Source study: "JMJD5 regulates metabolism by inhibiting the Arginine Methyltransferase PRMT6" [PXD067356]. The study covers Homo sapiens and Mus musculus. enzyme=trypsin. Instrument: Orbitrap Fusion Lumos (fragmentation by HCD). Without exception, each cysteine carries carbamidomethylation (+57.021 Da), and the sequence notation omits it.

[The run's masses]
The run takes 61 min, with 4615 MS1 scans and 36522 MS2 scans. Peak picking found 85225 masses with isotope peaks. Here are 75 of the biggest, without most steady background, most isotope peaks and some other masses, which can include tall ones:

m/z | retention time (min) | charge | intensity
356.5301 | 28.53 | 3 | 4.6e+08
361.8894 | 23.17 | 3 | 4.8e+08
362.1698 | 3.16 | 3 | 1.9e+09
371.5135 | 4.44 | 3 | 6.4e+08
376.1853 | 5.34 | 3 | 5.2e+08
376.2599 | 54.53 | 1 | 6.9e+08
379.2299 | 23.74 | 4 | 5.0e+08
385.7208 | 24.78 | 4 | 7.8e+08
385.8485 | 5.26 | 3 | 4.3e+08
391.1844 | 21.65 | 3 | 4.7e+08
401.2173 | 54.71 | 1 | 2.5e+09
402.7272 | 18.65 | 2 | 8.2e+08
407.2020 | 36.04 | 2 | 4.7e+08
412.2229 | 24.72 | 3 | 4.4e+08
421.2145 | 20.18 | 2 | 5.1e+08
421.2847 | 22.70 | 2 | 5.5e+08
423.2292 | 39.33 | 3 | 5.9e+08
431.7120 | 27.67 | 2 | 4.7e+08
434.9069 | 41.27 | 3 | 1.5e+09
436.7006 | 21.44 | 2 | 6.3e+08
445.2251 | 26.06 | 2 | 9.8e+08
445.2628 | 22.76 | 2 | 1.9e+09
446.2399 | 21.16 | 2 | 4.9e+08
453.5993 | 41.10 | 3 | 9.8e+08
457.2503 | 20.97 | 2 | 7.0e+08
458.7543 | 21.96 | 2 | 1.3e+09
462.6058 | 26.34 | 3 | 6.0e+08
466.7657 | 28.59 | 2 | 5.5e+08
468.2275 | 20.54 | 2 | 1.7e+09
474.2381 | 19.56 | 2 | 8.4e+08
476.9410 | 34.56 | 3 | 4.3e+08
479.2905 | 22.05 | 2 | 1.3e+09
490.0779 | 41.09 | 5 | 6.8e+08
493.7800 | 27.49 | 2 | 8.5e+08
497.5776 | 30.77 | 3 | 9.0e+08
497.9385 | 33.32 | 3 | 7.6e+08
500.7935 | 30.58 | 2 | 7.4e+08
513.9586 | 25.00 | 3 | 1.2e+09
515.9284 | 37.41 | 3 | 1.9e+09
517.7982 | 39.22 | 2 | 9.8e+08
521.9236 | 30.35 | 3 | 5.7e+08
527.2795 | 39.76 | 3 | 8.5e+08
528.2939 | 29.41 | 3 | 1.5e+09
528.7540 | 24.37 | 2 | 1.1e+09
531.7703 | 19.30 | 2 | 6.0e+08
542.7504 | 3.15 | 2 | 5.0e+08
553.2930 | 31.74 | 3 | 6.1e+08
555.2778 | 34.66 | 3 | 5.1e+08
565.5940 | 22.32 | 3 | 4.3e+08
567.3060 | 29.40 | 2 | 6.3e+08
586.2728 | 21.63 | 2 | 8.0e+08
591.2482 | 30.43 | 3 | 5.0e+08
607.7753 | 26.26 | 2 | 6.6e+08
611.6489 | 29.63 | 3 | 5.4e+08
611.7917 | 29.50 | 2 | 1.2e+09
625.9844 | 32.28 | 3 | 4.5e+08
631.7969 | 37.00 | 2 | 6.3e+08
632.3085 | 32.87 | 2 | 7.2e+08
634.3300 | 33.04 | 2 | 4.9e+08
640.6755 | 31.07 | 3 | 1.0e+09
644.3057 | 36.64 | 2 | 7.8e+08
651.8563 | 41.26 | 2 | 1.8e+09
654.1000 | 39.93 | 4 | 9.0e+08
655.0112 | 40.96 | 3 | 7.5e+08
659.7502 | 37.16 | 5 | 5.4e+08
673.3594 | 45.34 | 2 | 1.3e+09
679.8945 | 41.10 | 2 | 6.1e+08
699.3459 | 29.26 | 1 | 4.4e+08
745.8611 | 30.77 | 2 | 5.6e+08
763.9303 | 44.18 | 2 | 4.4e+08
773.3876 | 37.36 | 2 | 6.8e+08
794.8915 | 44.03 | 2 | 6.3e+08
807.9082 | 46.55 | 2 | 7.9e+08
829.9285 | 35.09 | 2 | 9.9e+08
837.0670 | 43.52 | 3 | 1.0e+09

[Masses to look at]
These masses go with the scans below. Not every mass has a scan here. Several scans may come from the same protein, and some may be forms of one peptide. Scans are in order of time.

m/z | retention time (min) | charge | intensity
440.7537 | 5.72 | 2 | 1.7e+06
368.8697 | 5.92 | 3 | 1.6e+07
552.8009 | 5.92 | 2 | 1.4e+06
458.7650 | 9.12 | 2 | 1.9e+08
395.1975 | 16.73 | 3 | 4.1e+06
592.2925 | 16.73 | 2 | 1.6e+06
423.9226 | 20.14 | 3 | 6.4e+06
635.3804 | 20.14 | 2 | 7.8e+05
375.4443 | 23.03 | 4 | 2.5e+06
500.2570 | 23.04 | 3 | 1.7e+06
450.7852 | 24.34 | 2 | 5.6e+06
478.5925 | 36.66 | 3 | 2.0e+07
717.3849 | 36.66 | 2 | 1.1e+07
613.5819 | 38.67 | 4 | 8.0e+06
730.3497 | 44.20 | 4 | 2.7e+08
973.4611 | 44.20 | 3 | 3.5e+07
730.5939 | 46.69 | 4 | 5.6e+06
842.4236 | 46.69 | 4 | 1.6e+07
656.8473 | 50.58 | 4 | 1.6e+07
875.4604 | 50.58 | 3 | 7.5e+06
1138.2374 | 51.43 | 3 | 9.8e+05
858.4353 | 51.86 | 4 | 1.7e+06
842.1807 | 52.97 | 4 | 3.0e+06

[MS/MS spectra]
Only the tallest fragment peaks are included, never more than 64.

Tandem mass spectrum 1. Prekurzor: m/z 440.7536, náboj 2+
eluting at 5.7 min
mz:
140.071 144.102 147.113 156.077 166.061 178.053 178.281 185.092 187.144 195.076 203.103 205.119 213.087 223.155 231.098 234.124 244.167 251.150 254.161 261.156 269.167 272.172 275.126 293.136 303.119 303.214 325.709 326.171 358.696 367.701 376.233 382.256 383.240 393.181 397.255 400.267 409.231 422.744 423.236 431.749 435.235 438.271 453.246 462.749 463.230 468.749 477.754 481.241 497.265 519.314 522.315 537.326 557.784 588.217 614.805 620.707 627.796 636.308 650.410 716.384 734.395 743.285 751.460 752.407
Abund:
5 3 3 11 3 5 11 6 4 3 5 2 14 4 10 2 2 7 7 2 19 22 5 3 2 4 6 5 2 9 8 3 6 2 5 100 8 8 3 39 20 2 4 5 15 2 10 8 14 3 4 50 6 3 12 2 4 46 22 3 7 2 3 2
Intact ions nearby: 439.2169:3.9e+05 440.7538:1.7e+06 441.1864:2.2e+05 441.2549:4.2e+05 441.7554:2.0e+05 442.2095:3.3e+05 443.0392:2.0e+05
Peak annotations: 147.11 (y(1)) | 303.21 (y(2)) | 400.27 (y(3)) | 537.33 (y(4)) | 269.17 (y(4)^2) | 650.41 (y(5)) | 325.71 (y(5)^2) | 751.46 (y(6)) | 376.23 (y(6)^2) | 231.10 (b(2)) | 481.24 (b(4)) | 734.40 (b(6)) | 367.70 (b(6)^2) | 382.26 (y(3)-18) | 383.24 (y(3)-17) | 519.31 (y(4)-18) | 213.09 (b(2)-18) | 326.17 (b(3)-18) | 463.23 (b(4)-18) | 716.38 (b(6)-18) | 358.70 (b(6)-18^2) | 203.10 (a(2)) | 453.25 (a(4)) | 431.75 (precursor-18^2) | 223.16 (internal IH-28) | 251.15 (internal IH) | 254.16 (internal PR)
Proposed peptides:
- ETIHPRK (0.99)

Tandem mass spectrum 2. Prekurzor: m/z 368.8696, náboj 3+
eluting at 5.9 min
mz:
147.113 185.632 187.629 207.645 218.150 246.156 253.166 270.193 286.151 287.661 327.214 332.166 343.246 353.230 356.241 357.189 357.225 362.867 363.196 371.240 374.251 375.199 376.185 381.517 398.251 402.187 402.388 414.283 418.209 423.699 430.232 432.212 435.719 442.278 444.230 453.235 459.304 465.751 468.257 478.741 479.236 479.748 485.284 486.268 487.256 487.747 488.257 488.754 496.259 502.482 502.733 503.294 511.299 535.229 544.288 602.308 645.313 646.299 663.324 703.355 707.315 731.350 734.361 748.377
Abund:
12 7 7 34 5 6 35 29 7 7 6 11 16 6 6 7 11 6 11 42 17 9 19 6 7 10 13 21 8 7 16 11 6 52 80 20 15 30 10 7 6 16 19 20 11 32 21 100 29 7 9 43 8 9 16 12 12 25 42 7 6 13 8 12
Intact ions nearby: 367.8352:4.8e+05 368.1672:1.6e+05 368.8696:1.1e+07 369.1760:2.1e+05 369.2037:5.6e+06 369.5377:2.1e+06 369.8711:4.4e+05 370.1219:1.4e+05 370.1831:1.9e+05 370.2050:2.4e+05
Peak annotations: 147.11 (y(1)) | 218.15 (y(2)) | 374.25 (y(3)) | 187.63 (y(3)^2) | 503.29 (y(4)) | 663.32 (y(5)) | 332.17 (y(5)^2) | 734.36 (y(6)) | 418.21 (y(7)^2) | 496.26 (y(8)^2) | 270.19 (b(2)) | 371.24 (b(3)) | 442.28 (b(4)) | 602.31 (b(5)) | 731.35 (b(6)) | 444.23 (b(7)^2) | 479.75 (b(8)^2) | 356.24 (y(3)-18) | 357.23 (y(3)-17) | 485.28 (y(4)-18) | 486.27 (y(4)-17) | 645.31 (y(5)-18) | 646.30 (y(5)-17) | 487.26 (y(8)-18^2) | 487.75 (y(8)-17^2) | 253.17 (b(2)-17) | 353.23 (b(3)-18) | 435.72 (b(7)-17^2) | 343.25 (a(3)) | 414.28 (a(4)) | 703.36 (a(6)) | 362.87 (precursor-18^3) | 363.20 (precursor-17^3) | 286.15 (internal ER) | 357.19 (internal ERA)
Proposed peptides:
- LRTACERAK (0.99)

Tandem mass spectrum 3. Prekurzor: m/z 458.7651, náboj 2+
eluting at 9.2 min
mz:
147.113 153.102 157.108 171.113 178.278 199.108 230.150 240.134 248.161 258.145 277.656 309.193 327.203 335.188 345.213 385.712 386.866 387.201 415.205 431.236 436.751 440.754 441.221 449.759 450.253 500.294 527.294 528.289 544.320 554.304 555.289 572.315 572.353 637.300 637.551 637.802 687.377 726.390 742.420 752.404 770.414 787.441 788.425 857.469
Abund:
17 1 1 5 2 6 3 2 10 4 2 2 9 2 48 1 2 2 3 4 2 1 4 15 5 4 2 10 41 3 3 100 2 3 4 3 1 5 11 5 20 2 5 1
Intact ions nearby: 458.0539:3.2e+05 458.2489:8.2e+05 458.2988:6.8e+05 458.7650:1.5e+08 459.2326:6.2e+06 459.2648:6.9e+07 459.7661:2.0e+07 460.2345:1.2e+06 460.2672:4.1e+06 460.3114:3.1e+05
Peak annotations: 147.11 (y(1)) | 248.16 (y(2)) | 345.21 (y(3)) | 572.32 (b(5)) | 335.19 (b(6)^2) | 770.41 (b(7)) | 385.71 (b(7)^2) | 230.15 (y(2)-18) | 327.20 (y(3)-18) | 441.22 (b(4)-18) | 554.30 (b(5)-18) | 555.29 (b(5)-17) | 277.66 (b(5)-18^2) | 752.40 (b(7)-18) | 544.32 (a(5)) | 742.42 (a(7)) | 449.76 (precursor-18^2) | 450.25 (precursor-17^2) | 171.11 (internal PT-28) | 199.11 (internal PT)
Proposed peptides:
- RNSTIPTK (0.90)

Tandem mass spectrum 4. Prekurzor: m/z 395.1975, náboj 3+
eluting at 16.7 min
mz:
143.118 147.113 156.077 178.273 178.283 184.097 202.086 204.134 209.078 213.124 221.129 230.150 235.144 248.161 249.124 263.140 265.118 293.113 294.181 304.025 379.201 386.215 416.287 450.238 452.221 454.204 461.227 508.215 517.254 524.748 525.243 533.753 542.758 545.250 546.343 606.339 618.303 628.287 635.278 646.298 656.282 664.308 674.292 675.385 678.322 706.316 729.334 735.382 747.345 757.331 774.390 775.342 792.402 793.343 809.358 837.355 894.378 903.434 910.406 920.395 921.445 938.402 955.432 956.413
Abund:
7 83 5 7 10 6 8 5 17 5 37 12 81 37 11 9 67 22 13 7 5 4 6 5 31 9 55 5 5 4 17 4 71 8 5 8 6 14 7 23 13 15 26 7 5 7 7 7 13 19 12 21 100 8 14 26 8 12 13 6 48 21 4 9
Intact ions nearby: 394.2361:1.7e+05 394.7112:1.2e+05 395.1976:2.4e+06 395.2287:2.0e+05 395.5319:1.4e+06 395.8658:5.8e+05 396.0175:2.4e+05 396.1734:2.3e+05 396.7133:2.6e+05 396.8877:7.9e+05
Peak annotations: 147.11 (y(1)) | 248.16 (y(2)) | 379.20 (y(3)) | 450.24 (y(4)) | 606.34 (y(5)) | 735.38 (y(6)) | 792.40 (y(7)) | 921.45 (y(8)) | 461.23 (y(8)^2) | 542.76 (y(9)^2) | 263.14 (b(2)) | 230.15 (y(2)-18) | 774.39 (y(7)-18) | 903.43 (y(8)-18) | 452.22 (y(8)-18^2) | 533.75 (y(9)-18^2) | 235.14 (a(2)) | 265.12 (internal YE-28) | 293.11 (internal YE)
Proposed peptides:
- VYEGERAMTK (0.99)

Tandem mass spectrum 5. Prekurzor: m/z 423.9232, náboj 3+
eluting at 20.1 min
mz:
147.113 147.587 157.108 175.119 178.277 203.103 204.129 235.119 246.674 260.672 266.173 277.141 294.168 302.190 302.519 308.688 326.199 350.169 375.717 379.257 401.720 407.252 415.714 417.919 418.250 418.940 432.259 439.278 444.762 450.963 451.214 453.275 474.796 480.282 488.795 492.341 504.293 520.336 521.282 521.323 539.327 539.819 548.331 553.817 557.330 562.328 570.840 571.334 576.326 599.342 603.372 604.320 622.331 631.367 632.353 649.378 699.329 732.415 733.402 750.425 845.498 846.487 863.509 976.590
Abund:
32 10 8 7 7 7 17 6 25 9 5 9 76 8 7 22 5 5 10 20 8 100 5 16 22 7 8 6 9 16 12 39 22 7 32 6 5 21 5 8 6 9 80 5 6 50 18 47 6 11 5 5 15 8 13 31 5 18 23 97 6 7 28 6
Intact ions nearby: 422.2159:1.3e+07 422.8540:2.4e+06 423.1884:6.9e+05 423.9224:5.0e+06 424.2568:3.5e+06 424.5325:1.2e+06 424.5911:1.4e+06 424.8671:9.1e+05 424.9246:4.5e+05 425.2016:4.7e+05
Peak annotations: 147.11 (y(1)) | 521.32 (y(4)) | 649.38 (y(5)) | 750.43 (y(6)) | 375.72 (y(6)^2) | 863.51 (y(7)) | 432.26 (y(7)^2) | 557.33 (y(9)^2) | 294.17 (b(2)) | 147.59 (b(2)^2) | 407.25 (b(3)) | 204.13 (b(3)^2) | 520.34 (b(4)) | 260.67 (b(4)^2) | 453.28 (b(7)^2) | 976.59 (b(8)) | 488.80 (b(8)^2) | 562.33 (b(9)^2) | 504.29 (y(4)-17) | 632.35 (y(5)-17) | 733.40 (y(6)-17) | 845.50 (y(7)-18) | 846.49 (y(7)-17) | 548.33 (y(9)-18^2) | 277.14 (b(2)-17) | 603.37 (b(5)-18) | 302.19 (b(5)-18^2) | 732.42 (b(6)-17) | 444.76 (b(7)-17^2) | 480.28 (b(8)-17^2) | 553.82 (b(9)-17^2) | 266.17 (a(2)) | 379.26 (a(3)) | 492.34 (a(4)) | 417.92 (precursor-18^3) | 418.25 (precursor-17^3)
Proposed peptides:
- RHLLTQRAFK (0.99)

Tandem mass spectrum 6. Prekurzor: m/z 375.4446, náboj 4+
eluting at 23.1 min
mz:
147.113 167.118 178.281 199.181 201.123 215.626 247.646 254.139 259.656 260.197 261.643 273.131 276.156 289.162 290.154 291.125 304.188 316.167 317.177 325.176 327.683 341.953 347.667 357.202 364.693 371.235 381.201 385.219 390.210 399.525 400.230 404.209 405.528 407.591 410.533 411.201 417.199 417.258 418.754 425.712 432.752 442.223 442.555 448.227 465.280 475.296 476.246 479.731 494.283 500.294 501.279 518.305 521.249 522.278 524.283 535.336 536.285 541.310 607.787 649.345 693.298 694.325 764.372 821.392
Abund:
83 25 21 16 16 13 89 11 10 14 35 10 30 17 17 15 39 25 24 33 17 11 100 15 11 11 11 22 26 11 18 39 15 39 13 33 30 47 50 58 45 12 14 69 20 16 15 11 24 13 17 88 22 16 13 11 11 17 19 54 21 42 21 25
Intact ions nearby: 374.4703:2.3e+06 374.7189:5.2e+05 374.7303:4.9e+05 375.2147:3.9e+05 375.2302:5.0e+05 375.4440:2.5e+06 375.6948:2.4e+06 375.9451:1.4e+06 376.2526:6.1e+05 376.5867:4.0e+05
Peak annotations: 147.11 (y(1)) | 417.26 (y(3)) | 518.31 (y(4)) | 259.66 (y(4)^2) | 649.35 (y(5)) | 325.18 (y(5)^2) | 764.37 (y(6)) | 821.39 (y(7)) | 411.20 (y(7)^2) | 479.73 (y(8)^2) | 410.53 (y(10)^3) | 448.23 (y(11)^3) | 541.31 (b(4)) | 425.71 (b(7)^2) | 399.53 (b(10)^3) | 400.23 (y(3)-17) | 500.29 (y(4)-18) | 501.28 (y(4)-17) | 524.28 (b(4)-17) | 417.20 (b(7)-17^2) | 385.22 (internal IRD) | 522.28 (internal IRDH)
Proposed peptides:
- [+43.0058]-IIRDHGDMTNRK (0.85)
- other (0.15)

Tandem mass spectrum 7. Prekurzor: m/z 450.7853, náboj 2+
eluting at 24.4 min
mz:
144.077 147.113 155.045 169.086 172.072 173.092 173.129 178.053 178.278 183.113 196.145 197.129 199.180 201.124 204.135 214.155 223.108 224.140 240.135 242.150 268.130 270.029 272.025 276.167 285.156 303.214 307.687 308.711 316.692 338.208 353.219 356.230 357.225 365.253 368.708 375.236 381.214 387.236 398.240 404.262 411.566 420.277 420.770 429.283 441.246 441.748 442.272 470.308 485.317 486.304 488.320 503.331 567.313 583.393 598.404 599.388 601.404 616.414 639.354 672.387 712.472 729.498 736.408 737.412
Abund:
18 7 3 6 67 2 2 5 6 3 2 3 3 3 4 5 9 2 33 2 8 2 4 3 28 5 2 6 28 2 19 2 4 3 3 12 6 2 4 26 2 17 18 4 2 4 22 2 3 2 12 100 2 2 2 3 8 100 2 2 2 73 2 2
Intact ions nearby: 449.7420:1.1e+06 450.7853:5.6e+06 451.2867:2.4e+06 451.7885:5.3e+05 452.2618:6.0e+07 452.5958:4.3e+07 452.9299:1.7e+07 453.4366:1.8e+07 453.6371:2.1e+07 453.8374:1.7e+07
Peak annotations: 147.11 (y(1)) | 303.21 (y(2)) | 404.26 (y(3)) | 503.33 (y(4)) | 616.41 (y(5)) | 308.71 (y(5)^2) | 729.50 (y(6)) | 365.25 (y(6)^2) | 172.07 (b(1)) | 285.16 (b(2)) | 398.24 (b(3)) | 387.24 (y(3)-17) | 485.32 (y(4)-18) | 486.30 (y(4)-17) | 598.40 (y(5)-18) | 599.39 (y(5)-17) | 712.47 (y(6)-17) | 268.13 (b(2)-17) | 381.21 (b(3)-17) | 144.08 (a(1)) | 442.27 (precursor-17^2) | 173.13 (internal VT-28) | 183.11 (internal VT-18) | 201.12 (internal VT) | 357.23 (internal VTR) | 470.31 (internal IVTR)
Proposed peptides:
- [+43.0058]-QIIVTRK (0.85)
- other (0.15)

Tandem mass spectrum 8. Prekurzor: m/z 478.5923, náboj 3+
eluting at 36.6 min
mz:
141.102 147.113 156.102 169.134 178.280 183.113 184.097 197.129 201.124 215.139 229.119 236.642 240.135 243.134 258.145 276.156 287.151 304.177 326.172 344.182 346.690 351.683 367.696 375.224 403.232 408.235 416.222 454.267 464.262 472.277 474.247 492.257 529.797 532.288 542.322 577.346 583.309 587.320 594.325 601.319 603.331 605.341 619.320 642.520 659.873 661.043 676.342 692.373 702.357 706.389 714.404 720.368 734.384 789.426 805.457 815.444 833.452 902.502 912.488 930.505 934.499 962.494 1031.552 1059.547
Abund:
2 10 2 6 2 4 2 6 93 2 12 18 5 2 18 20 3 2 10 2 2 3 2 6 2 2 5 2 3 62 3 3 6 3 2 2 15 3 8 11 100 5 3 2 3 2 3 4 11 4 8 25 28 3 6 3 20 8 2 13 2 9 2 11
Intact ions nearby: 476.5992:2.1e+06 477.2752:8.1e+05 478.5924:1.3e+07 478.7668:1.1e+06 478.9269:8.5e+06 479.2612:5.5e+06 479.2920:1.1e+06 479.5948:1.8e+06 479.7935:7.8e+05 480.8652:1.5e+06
Peak annotations: 147.11 (y(1)) | 276.16 (y(2)) | 375.22 (y(3)) | 472.28 (y(4)) | 236.64 (y(4)^2) | 601.32 (y(5)) | 714.40 (y(6)) | 529.80 (y(9)^2) | 603.33 (y(10)^2) | 659.87 (y(11)^2) | 229.12 (b(2)) | 532.29 (b(4)) | 619.32 (b(5)) | 720.37 (b(6)) | 833.45 (b(7)) | 962.49 (b(8)) | 1059.55 (b(9)) | 258.15 (y(2)-18) | 454.27 (y(4)-18) | 583.31 (y(5)-18) | 594.33 (y(10)-18^2) | 702.36 (b(6)-18) | 351.68 (b(6)-18^2) | 201.12 (a(2)) | 692.37 (a(6)) | 805.46 (a(7)) | 934.50 (a(8)) | 1031.55 (a(9)) | 169.13 (internal PV-28) | 197.13 (internal PV) | 215.14 (internal TL) | 243.13 (internal LE) | 304.18 (internal FR) | 326.17 (internal EPV) | 344.18 (internal TLE) | 492.26 (internal FRST)
Proposed peptides:
- DLFRSTLEPVEK (0.99)

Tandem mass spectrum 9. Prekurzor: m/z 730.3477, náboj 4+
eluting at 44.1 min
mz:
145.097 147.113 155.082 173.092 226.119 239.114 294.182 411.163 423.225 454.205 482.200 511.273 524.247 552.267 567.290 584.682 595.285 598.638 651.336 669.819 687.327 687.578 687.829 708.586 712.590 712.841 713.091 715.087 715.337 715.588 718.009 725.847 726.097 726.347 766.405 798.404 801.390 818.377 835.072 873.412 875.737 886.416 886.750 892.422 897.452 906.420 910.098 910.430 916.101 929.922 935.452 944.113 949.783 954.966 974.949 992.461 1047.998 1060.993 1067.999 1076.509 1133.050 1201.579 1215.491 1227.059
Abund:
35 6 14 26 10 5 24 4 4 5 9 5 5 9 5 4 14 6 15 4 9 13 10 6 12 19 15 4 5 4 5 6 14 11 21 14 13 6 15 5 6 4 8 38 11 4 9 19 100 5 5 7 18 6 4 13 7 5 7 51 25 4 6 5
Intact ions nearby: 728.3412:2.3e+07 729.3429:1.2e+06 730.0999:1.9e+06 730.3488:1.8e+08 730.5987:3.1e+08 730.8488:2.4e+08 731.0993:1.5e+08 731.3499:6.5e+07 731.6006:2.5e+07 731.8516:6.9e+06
Peak annotations: 147.11 (y(1)) | 294.18 (y(2)) | 423.23 (y(3)) | 552.27 (y(4)) | 651.34 (y(5)) | 798.40 (y(6)) | 766.41 (y(12)^2) | 511.27 (y(12)^3) | 897.45 (y(14)^2) | 598.64 (y(14)^3) | 954.97 (y(15)^2) | 1048.00 (y(17)^2) | 1076.51 (y(18)^2) | 718.01 (y(18)^3) | 1133.05 (y(19)^2) | 1201.58 (y(20)^2) | 801.39 (y(20)^3) | 835.07 (y(21)^3) | 873.41 (y(22)^3) | 892.42 (y(23)^3) | 916.10 (y(24)^3) | 687.33 (y(24)^4) | 949.78 (y(25)^3) | 712.59 (y(25)^4) | 173.09 (b(2)) | 992.46 (b(19)^2) | 1060.99 (b(20)^2) | 875.74 (b(24)^3) | 1068.00 (y(18)-17^2) | 155.08 (b(2)-18) | 226.12 (b(3)-18) | 145.10 (a(2)) | 725.85 (precursor-18^4) | 726.10 (precursor-17^4) | 239.11 (internal TH) | 411.16 (internal GDTH) | 687.58 (y(24)^4 isotope) | 687.83 (y(24)^4 2nd isotope) | 712.84 (y(25)^4 isotope) | 713.09 (y(25)^4 2nd isotope) | 726.35 (precursor-17^4 isotope)
Proposed peptides:
- ATAGDTHLGGEDFDNRLVNHFVEEFK (0.99)

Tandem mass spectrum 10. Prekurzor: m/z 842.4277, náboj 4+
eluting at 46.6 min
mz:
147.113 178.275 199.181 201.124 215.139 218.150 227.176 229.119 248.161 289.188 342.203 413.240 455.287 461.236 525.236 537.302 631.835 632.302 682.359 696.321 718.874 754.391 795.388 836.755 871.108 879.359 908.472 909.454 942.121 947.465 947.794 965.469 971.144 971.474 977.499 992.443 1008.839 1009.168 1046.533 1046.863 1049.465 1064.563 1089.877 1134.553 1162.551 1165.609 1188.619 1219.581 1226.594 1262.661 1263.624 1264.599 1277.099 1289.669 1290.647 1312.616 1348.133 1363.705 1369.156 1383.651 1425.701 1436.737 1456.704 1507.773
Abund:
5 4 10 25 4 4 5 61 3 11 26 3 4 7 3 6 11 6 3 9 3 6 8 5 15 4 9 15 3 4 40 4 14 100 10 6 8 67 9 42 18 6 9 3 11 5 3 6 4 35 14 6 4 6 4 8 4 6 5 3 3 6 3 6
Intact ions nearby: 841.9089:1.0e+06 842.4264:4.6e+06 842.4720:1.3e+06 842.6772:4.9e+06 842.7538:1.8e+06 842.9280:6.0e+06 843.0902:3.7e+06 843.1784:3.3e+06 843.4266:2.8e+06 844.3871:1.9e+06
Peak annotations: 147.11 (y(1)) | 218.15 (y(2)) | 289.19 (y(3)) | 461.24 (y(5)) | 537.30 (y(10)^2) | 1188.62 (y(11)) | 1289.67 (y(12)) | 1436.74 (y(13)) | 718.87 (y(13)^2) | 1507.77 (y(14)) | 754.39 (y(14)^2) | 977.50 (y(18)^2) | 871.11 (y(24)^3) | 909.45 (y(25)^3) | 947.79 (y(26)^3) | 1456.70 (y(27)^2) | 971.47 (y(27)^3) | 1009.17 (y(28)^3) | 1046.86 (y(29)^3) | 1089.88 (y(30)^3) | 229.12 (b(2)) | 342.20 (b(3)) | 455.29 (b(4)) | 201.12 (a(2)) | 199.18 (internal II-28) | 227.18 (internal II) | 413.24 (internal IIAN[+0.9840])
Proposed peptides:
- VEIIAN[+0.9840]DQGNRTTPSYVAFTDTERLIGDAAK (0.40)
- VEIIANDQGN[+0.9840]RTTPSYVAFTDTERLIGDAAK (0.35)
- VEIIANDQGNRTTPSYVAFTDTERLIGDAAK via the M+1 peak (0.10)
- VEIIANDQ[+0.9840]GNRTTPSYVAFTDTERLIGDAAK (0.05)

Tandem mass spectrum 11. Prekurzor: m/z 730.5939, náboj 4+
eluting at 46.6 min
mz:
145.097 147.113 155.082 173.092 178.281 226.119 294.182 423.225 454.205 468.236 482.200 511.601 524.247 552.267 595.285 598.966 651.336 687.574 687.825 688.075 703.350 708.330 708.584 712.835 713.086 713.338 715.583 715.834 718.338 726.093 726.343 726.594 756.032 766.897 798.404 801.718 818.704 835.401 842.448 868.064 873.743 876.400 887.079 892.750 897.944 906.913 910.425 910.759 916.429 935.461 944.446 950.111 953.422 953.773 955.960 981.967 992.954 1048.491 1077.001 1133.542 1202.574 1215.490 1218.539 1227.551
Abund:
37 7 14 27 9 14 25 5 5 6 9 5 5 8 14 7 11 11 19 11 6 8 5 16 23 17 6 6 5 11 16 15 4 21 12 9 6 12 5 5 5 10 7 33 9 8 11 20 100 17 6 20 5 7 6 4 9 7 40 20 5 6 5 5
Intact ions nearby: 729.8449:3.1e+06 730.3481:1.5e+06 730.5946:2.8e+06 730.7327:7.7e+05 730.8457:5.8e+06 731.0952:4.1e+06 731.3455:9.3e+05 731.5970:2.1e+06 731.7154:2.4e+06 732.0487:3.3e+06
Compared with scan 9, this peptide measures about 0.98 Da heavier. Shared peaks include scan 9's b(2), y(1), y(2), y(3), y(4), y(5) and y(6). Moved by the same mass, divided by the ion's charge: scan 9's b(19)^2 to 992.95, y(12)^2 to 766.90, y(12)^3 to 511.60, y(14)^2 to 897.94, y(14)^3 to 598.97.
Peak annotations: 147.11 (y(1)) | 294.18 (y(2)) | 423.23 (y(3)) | 552.27 (y(4)) | 651.34 (y(5)) | 798.40 (y(6)) | 935.46 (y(7)) | 468.24 (y(7)^2) | 766.90 (y(12)^2) | 511.60 (y(12)^3) | 897.94 (y(14)^2) | 598.97 (y(14)^3) | 1048.49 (y(17)^2) | 1077.00 (y(18)^2) | 718.34 (y(18)^3) | 1133.54 (y(19)^2) | 756.03 (y(19)^3) | 801.72 (y(20)^3) | 835.40 (y(21)^3) | 873.74 (y(22)^3) | 892.75 (y(23)^3) | 916.43 (y(24)^3) | 687.57 (y(24)^4) | 950.11 (y(25)^3) | 712.84 (y(25)^4) | 173.09 (b(2)) | 992.95 (b(19)^2) | 155.08 (b(2)-18) | 226.12 (b(3)-18) | 145.10 (a(2)) | 726.09 (precursor-18^4) | 726.34 (precursor-17^4) | 687.83 (y(24)^4 isotope) | 688.08 (y(24)^4 2nd isotope) | 713.09 (y(25)^4 isotope) | 713.34 (y(25)^4 2nd isotope) | 726.59 (precursor-17^4 isotope)
Proposed peptides:
- ATAGDTHLGGEDFDNRLVN[+0.9840]HFVEEFK (0.55)
- ATAGDTHLGGEDFDN[+0.9840]RLVNHFVEEFK (0.40)
Same sequence; the site is what is uncertain.

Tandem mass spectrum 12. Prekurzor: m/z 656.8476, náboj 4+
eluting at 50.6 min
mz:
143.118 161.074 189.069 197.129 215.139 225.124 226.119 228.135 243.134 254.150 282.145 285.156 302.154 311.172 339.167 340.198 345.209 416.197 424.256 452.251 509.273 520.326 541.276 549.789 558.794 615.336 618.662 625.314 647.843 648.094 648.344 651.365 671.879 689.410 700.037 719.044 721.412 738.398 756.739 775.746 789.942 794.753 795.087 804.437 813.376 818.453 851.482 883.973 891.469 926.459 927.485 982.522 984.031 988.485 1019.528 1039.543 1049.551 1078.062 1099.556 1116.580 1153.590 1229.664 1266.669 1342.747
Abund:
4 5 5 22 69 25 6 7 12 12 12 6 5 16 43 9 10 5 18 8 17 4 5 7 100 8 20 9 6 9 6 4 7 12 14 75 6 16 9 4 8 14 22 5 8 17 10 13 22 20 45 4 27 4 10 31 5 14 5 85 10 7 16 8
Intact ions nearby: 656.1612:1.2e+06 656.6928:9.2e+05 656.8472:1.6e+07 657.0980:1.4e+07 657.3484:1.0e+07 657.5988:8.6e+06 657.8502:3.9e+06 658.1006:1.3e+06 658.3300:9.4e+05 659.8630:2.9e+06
Peak annotations: 689.41 (y(5)) | 345.21 (y(5)^2) | 804.44 (y(6)) | 891.47 (y(7)) | 1019.53 (y(8)) | 1116.58 (y(9)) | 558.79 (y(9)^2) | 1229.66 (y(10)) | 615.34 (y(10)^2) | 1342.75 (y(11)) | 671.88 (y(11)^2) | 721.41 (y(12)^2) | 789.94 (y(13)^2) | 818.45 (y(14)^2) | 883.97 (y(15)^2) | 927.49 (y(16)^2) | 618.66 (y(16)^3) | 984.03 (y(17)^2) | 1049.55 (y(18)^2) | 700.04 (y(18)^3) | 1078.06 (y(19)^2) | 719.04 (y(19)^3) | 756.74 (y(20)^3) | 775.75 (y(21)^3) | 794.75 (y(22)^3) | 243.13 (b(2)) | 1099.56 (y(9)-17) | 549.79 (y(9)-18^2) | 225.12 (b(2)-18) | 282.15 (b(3)-18) | 339.17 (b(4)-18) | 452.25 (b(5)-18) | 509.27 (b(6)-18) | 215.14 (a(2)) | 161.07 (internal GM-28) | 189.07 (internal GM) | 226.12 (internal PQ) | 228.14 (internal LGG) | 285.16 (internal GGLG) | 302.15 (internal LGM) | 795.09 (y(22)^3 isotope)
Proposed peptides:
- ELGGLGMLSMGHVLIPQSDLRWSK (0.99)

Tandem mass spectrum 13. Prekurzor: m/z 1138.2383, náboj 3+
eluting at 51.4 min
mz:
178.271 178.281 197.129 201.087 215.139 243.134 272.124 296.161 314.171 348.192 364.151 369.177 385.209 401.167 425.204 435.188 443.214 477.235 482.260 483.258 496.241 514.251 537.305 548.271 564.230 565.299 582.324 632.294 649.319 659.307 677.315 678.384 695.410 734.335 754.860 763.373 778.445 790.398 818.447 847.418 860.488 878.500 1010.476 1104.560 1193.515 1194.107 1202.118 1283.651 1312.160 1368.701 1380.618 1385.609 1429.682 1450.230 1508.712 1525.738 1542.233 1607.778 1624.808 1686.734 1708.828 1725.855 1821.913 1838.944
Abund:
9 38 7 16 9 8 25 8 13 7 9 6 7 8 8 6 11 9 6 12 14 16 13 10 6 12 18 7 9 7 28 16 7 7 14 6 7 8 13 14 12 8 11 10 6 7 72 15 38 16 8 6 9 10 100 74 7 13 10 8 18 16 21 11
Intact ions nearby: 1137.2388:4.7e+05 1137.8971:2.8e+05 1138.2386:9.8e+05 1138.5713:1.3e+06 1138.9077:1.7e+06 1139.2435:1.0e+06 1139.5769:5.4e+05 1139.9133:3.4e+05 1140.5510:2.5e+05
Peak annotations: none made
Proposed peptides: unknown

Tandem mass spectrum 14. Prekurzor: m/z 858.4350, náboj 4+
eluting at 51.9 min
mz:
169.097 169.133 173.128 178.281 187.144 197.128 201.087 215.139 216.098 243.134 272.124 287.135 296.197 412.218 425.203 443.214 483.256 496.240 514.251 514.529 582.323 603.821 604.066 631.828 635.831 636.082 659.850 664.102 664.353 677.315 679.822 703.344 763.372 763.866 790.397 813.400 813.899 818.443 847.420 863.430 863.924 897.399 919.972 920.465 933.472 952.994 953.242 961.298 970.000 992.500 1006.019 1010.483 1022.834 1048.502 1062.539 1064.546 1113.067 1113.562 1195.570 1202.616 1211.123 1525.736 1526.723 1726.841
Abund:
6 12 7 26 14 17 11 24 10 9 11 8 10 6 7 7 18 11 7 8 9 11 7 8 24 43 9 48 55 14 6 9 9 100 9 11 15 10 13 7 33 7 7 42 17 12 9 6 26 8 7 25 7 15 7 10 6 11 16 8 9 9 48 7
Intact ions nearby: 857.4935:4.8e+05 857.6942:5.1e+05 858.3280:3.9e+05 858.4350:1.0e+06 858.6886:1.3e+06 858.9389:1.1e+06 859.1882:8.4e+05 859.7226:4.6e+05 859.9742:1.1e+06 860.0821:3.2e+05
Peak annotations: 818.44 (y(7)) | 933.47 (y(8)) | 1048.50 (y(9)) | 1195.57 (y(10)) | 679.82 (y(11)^2) | 1526.72 (y(13)) | 763.87 (y(13)^2) | 813.40 (y(14)^2) | 1726.84 (y(15)) | 863.92 (y(15)^2) | 920.47 (y(16)^2) | 970.00 (y(17)^2) | 1062.54 (y(19)^2) | 1113.07 (y(20)^2) | 1211.12 (y(22)^2) | 243.13 (b(2)) | 443.21 (b(4)) | 514.25 (b(5)) | 677.32 (b(6)) | 790.40 (b(7)) | 847.42 (b(8)) | 1010.48 (b(9)) | 1202.62 (y(22)-17^2) | 425.20 (b(4)-18) | 496.24 (b(5)-18) | 215.14 (a(2)) | 169.10 (internal PA) | 169.13 (internal PV-28) | 197.13 (internal PV) | 201.09 (internal AE) | 216.10 (internal TN) | 272.12 (internal AEA) | 287.14 (internal TNA) | 412.22 (internal PVTN) | 483.26 (internal PVTNA) | 582.32 (internal PVTNAV) | 813.90 (y(14)^2 isotope) | 1113.56 (y(20)^2 isotope)
Proposed peptides:
- EIAEAYLGYPVTNAVITVPAYFN[+0.9840]DSQRQATK (0.99)

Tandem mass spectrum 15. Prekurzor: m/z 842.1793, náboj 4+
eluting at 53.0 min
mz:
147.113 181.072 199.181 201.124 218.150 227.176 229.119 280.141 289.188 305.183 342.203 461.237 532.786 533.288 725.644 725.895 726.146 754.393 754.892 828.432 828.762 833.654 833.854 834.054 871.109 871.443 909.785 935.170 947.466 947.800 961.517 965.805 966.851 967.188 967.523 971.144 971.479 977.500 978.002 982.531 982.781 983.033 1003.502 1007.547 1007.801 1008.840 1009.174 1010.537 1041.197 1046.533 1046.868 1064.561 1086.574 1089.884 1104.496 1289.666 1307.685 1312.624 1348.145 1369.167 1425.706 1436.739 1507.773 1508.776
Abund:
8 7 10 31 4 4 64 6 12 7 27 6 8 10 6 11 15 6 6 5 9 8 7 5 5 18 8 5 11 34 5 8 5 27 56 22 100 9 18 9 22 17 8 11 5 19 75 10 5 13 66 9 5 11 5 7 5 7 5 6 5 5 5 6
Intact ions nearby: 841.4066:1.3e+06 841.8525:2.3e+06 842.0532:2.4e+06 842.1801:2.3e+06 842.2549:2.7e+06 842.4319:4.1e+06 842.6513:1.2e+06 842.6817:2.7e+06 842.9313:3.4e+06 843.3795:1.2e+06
Peak annotations: 147.11 (y(1)) | 218.15 (y(2)) | 289.19 (y(3)) | 461.24 (y(5)) | 1289.67 (y(12)) | 1436.74 (y(13)) | 1507.77 (y(14)) | 754.39 (y(14)^2) | 977.50 (y(18)^2) | 871.11 (y(24)^3) | 947.47 (y(26)^3) | 971.14 (y(27)^3) | 1008.84 (y(28)^3) | 1046.53 (y(29)^3) | 229.12 (b(2)) | 342.20 (b(3)) | 201.12 (a(2)) | 754.89 (y(14)^2 isotope) | 947.80 (y(26)^3 isotope) | 978.00 (y(18)^2 isotope) | 1508.78 (y(14) isotope)
Proposed peptides:
- VEIIANDQGNRTTPSYVAFTDTERLIGDAAK (0.90)

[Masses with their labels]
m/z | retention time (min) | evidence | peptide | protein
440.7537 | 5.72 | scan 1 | ETIHPRK | PRPF8
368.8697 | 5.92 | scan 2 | LRTACERAK | HSPA1A (or a close relative)
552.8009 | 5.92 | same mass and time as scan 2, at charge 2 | LRTACERAK | HSPA1A (or a close relative)
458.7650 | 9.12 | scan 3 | RNSTIPTK | HSPA1A (or a close relative)
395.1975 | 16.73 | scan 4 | VYEGERAMTK | HSPA1A (or a close relative)
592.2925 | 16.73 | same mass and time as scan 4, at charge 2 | VYEGERAMTK | HSPA1A (or a close relative)
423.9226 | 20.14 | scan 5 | RHLLTQRAFK | PRPF8
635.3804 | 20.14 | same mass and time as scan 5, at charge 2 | RHLLTQRAFK | PRPF8
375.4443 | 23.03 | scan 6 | [+43.0058]-IIRDHGDMTNRK | PRPF8
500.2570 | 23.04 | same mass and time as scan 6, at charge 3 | [+43.0058]-IIRDHGDMTNRK | PRPF8
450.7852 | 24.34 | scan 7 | [+43.0058]-QIIVTRK | PRPF8
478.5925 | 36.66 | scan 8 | DLFRSTLEPVEK | HSPA1A (or a close relative)
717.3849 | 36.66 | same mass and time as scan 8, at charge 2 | DLFRSTLEPVEK | HSPA1A (or a close relative)
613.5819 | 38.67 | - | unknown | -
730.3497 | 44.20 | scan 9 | ATAGDTHLGGEDFDNRLVNHFVEEFK | HSPA1A
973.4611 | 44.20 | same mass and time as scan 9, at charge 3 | ATAGDTHLGGEDFDNRLVNHFVEEFK | HSPA1A
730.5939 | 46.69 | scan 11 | ATAGDTHLGGEDFDNRLVN[+0.9840]HFVEEFK (site uncertain) | HSPA1A
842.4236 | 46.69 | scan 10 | VEIIAN[+0.9840]DQGNRTTPSYVAFTDTERLIGDAAK (modification uncertain) | HSPA1A (or a close relative)
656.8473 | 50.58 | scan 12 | ELGGLGMLSMGHVLIPQSDLRWSK | PRPF8
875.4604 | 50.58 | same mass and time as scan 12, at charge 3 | ELGGLGMLSMGHVLIPQSDLRWSK | PRPF8
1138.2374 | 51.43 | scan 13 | unknown | -
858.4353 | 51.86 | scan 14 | EIAEAYLGYPVTNAVITVPAYFN[+0.9840]DSQRQATK | HSPA1A
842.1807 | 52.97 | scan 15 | VEIIANDQGNRTTPSYVAFTDTERLIGDAAK | HSPA1A (or a close relative)

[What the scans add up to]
- Scans 1, 5, 6, 7 and 12: 5 peptides of Pre-mRNA-processing-splicing factor 8 (PRPF8, Q6P2Q9). These scans cover residues 69-80, 883-892, 1321-1344, 1612-1618 and 1860-1866 of its 2335 residues.
- Scans 2, 3, 4, 8, 9, 10, 11, 14 and 15: 7 peptides of Heat shock 70 kDa protein 1A (HSPA1A, P0DMV8). These scans cover residues 26-56, 129-159, 221-246, 263-271, 308-319, 416-423 and 442-451 of its 641 residues. 5 of the peptides could also come from a close relative.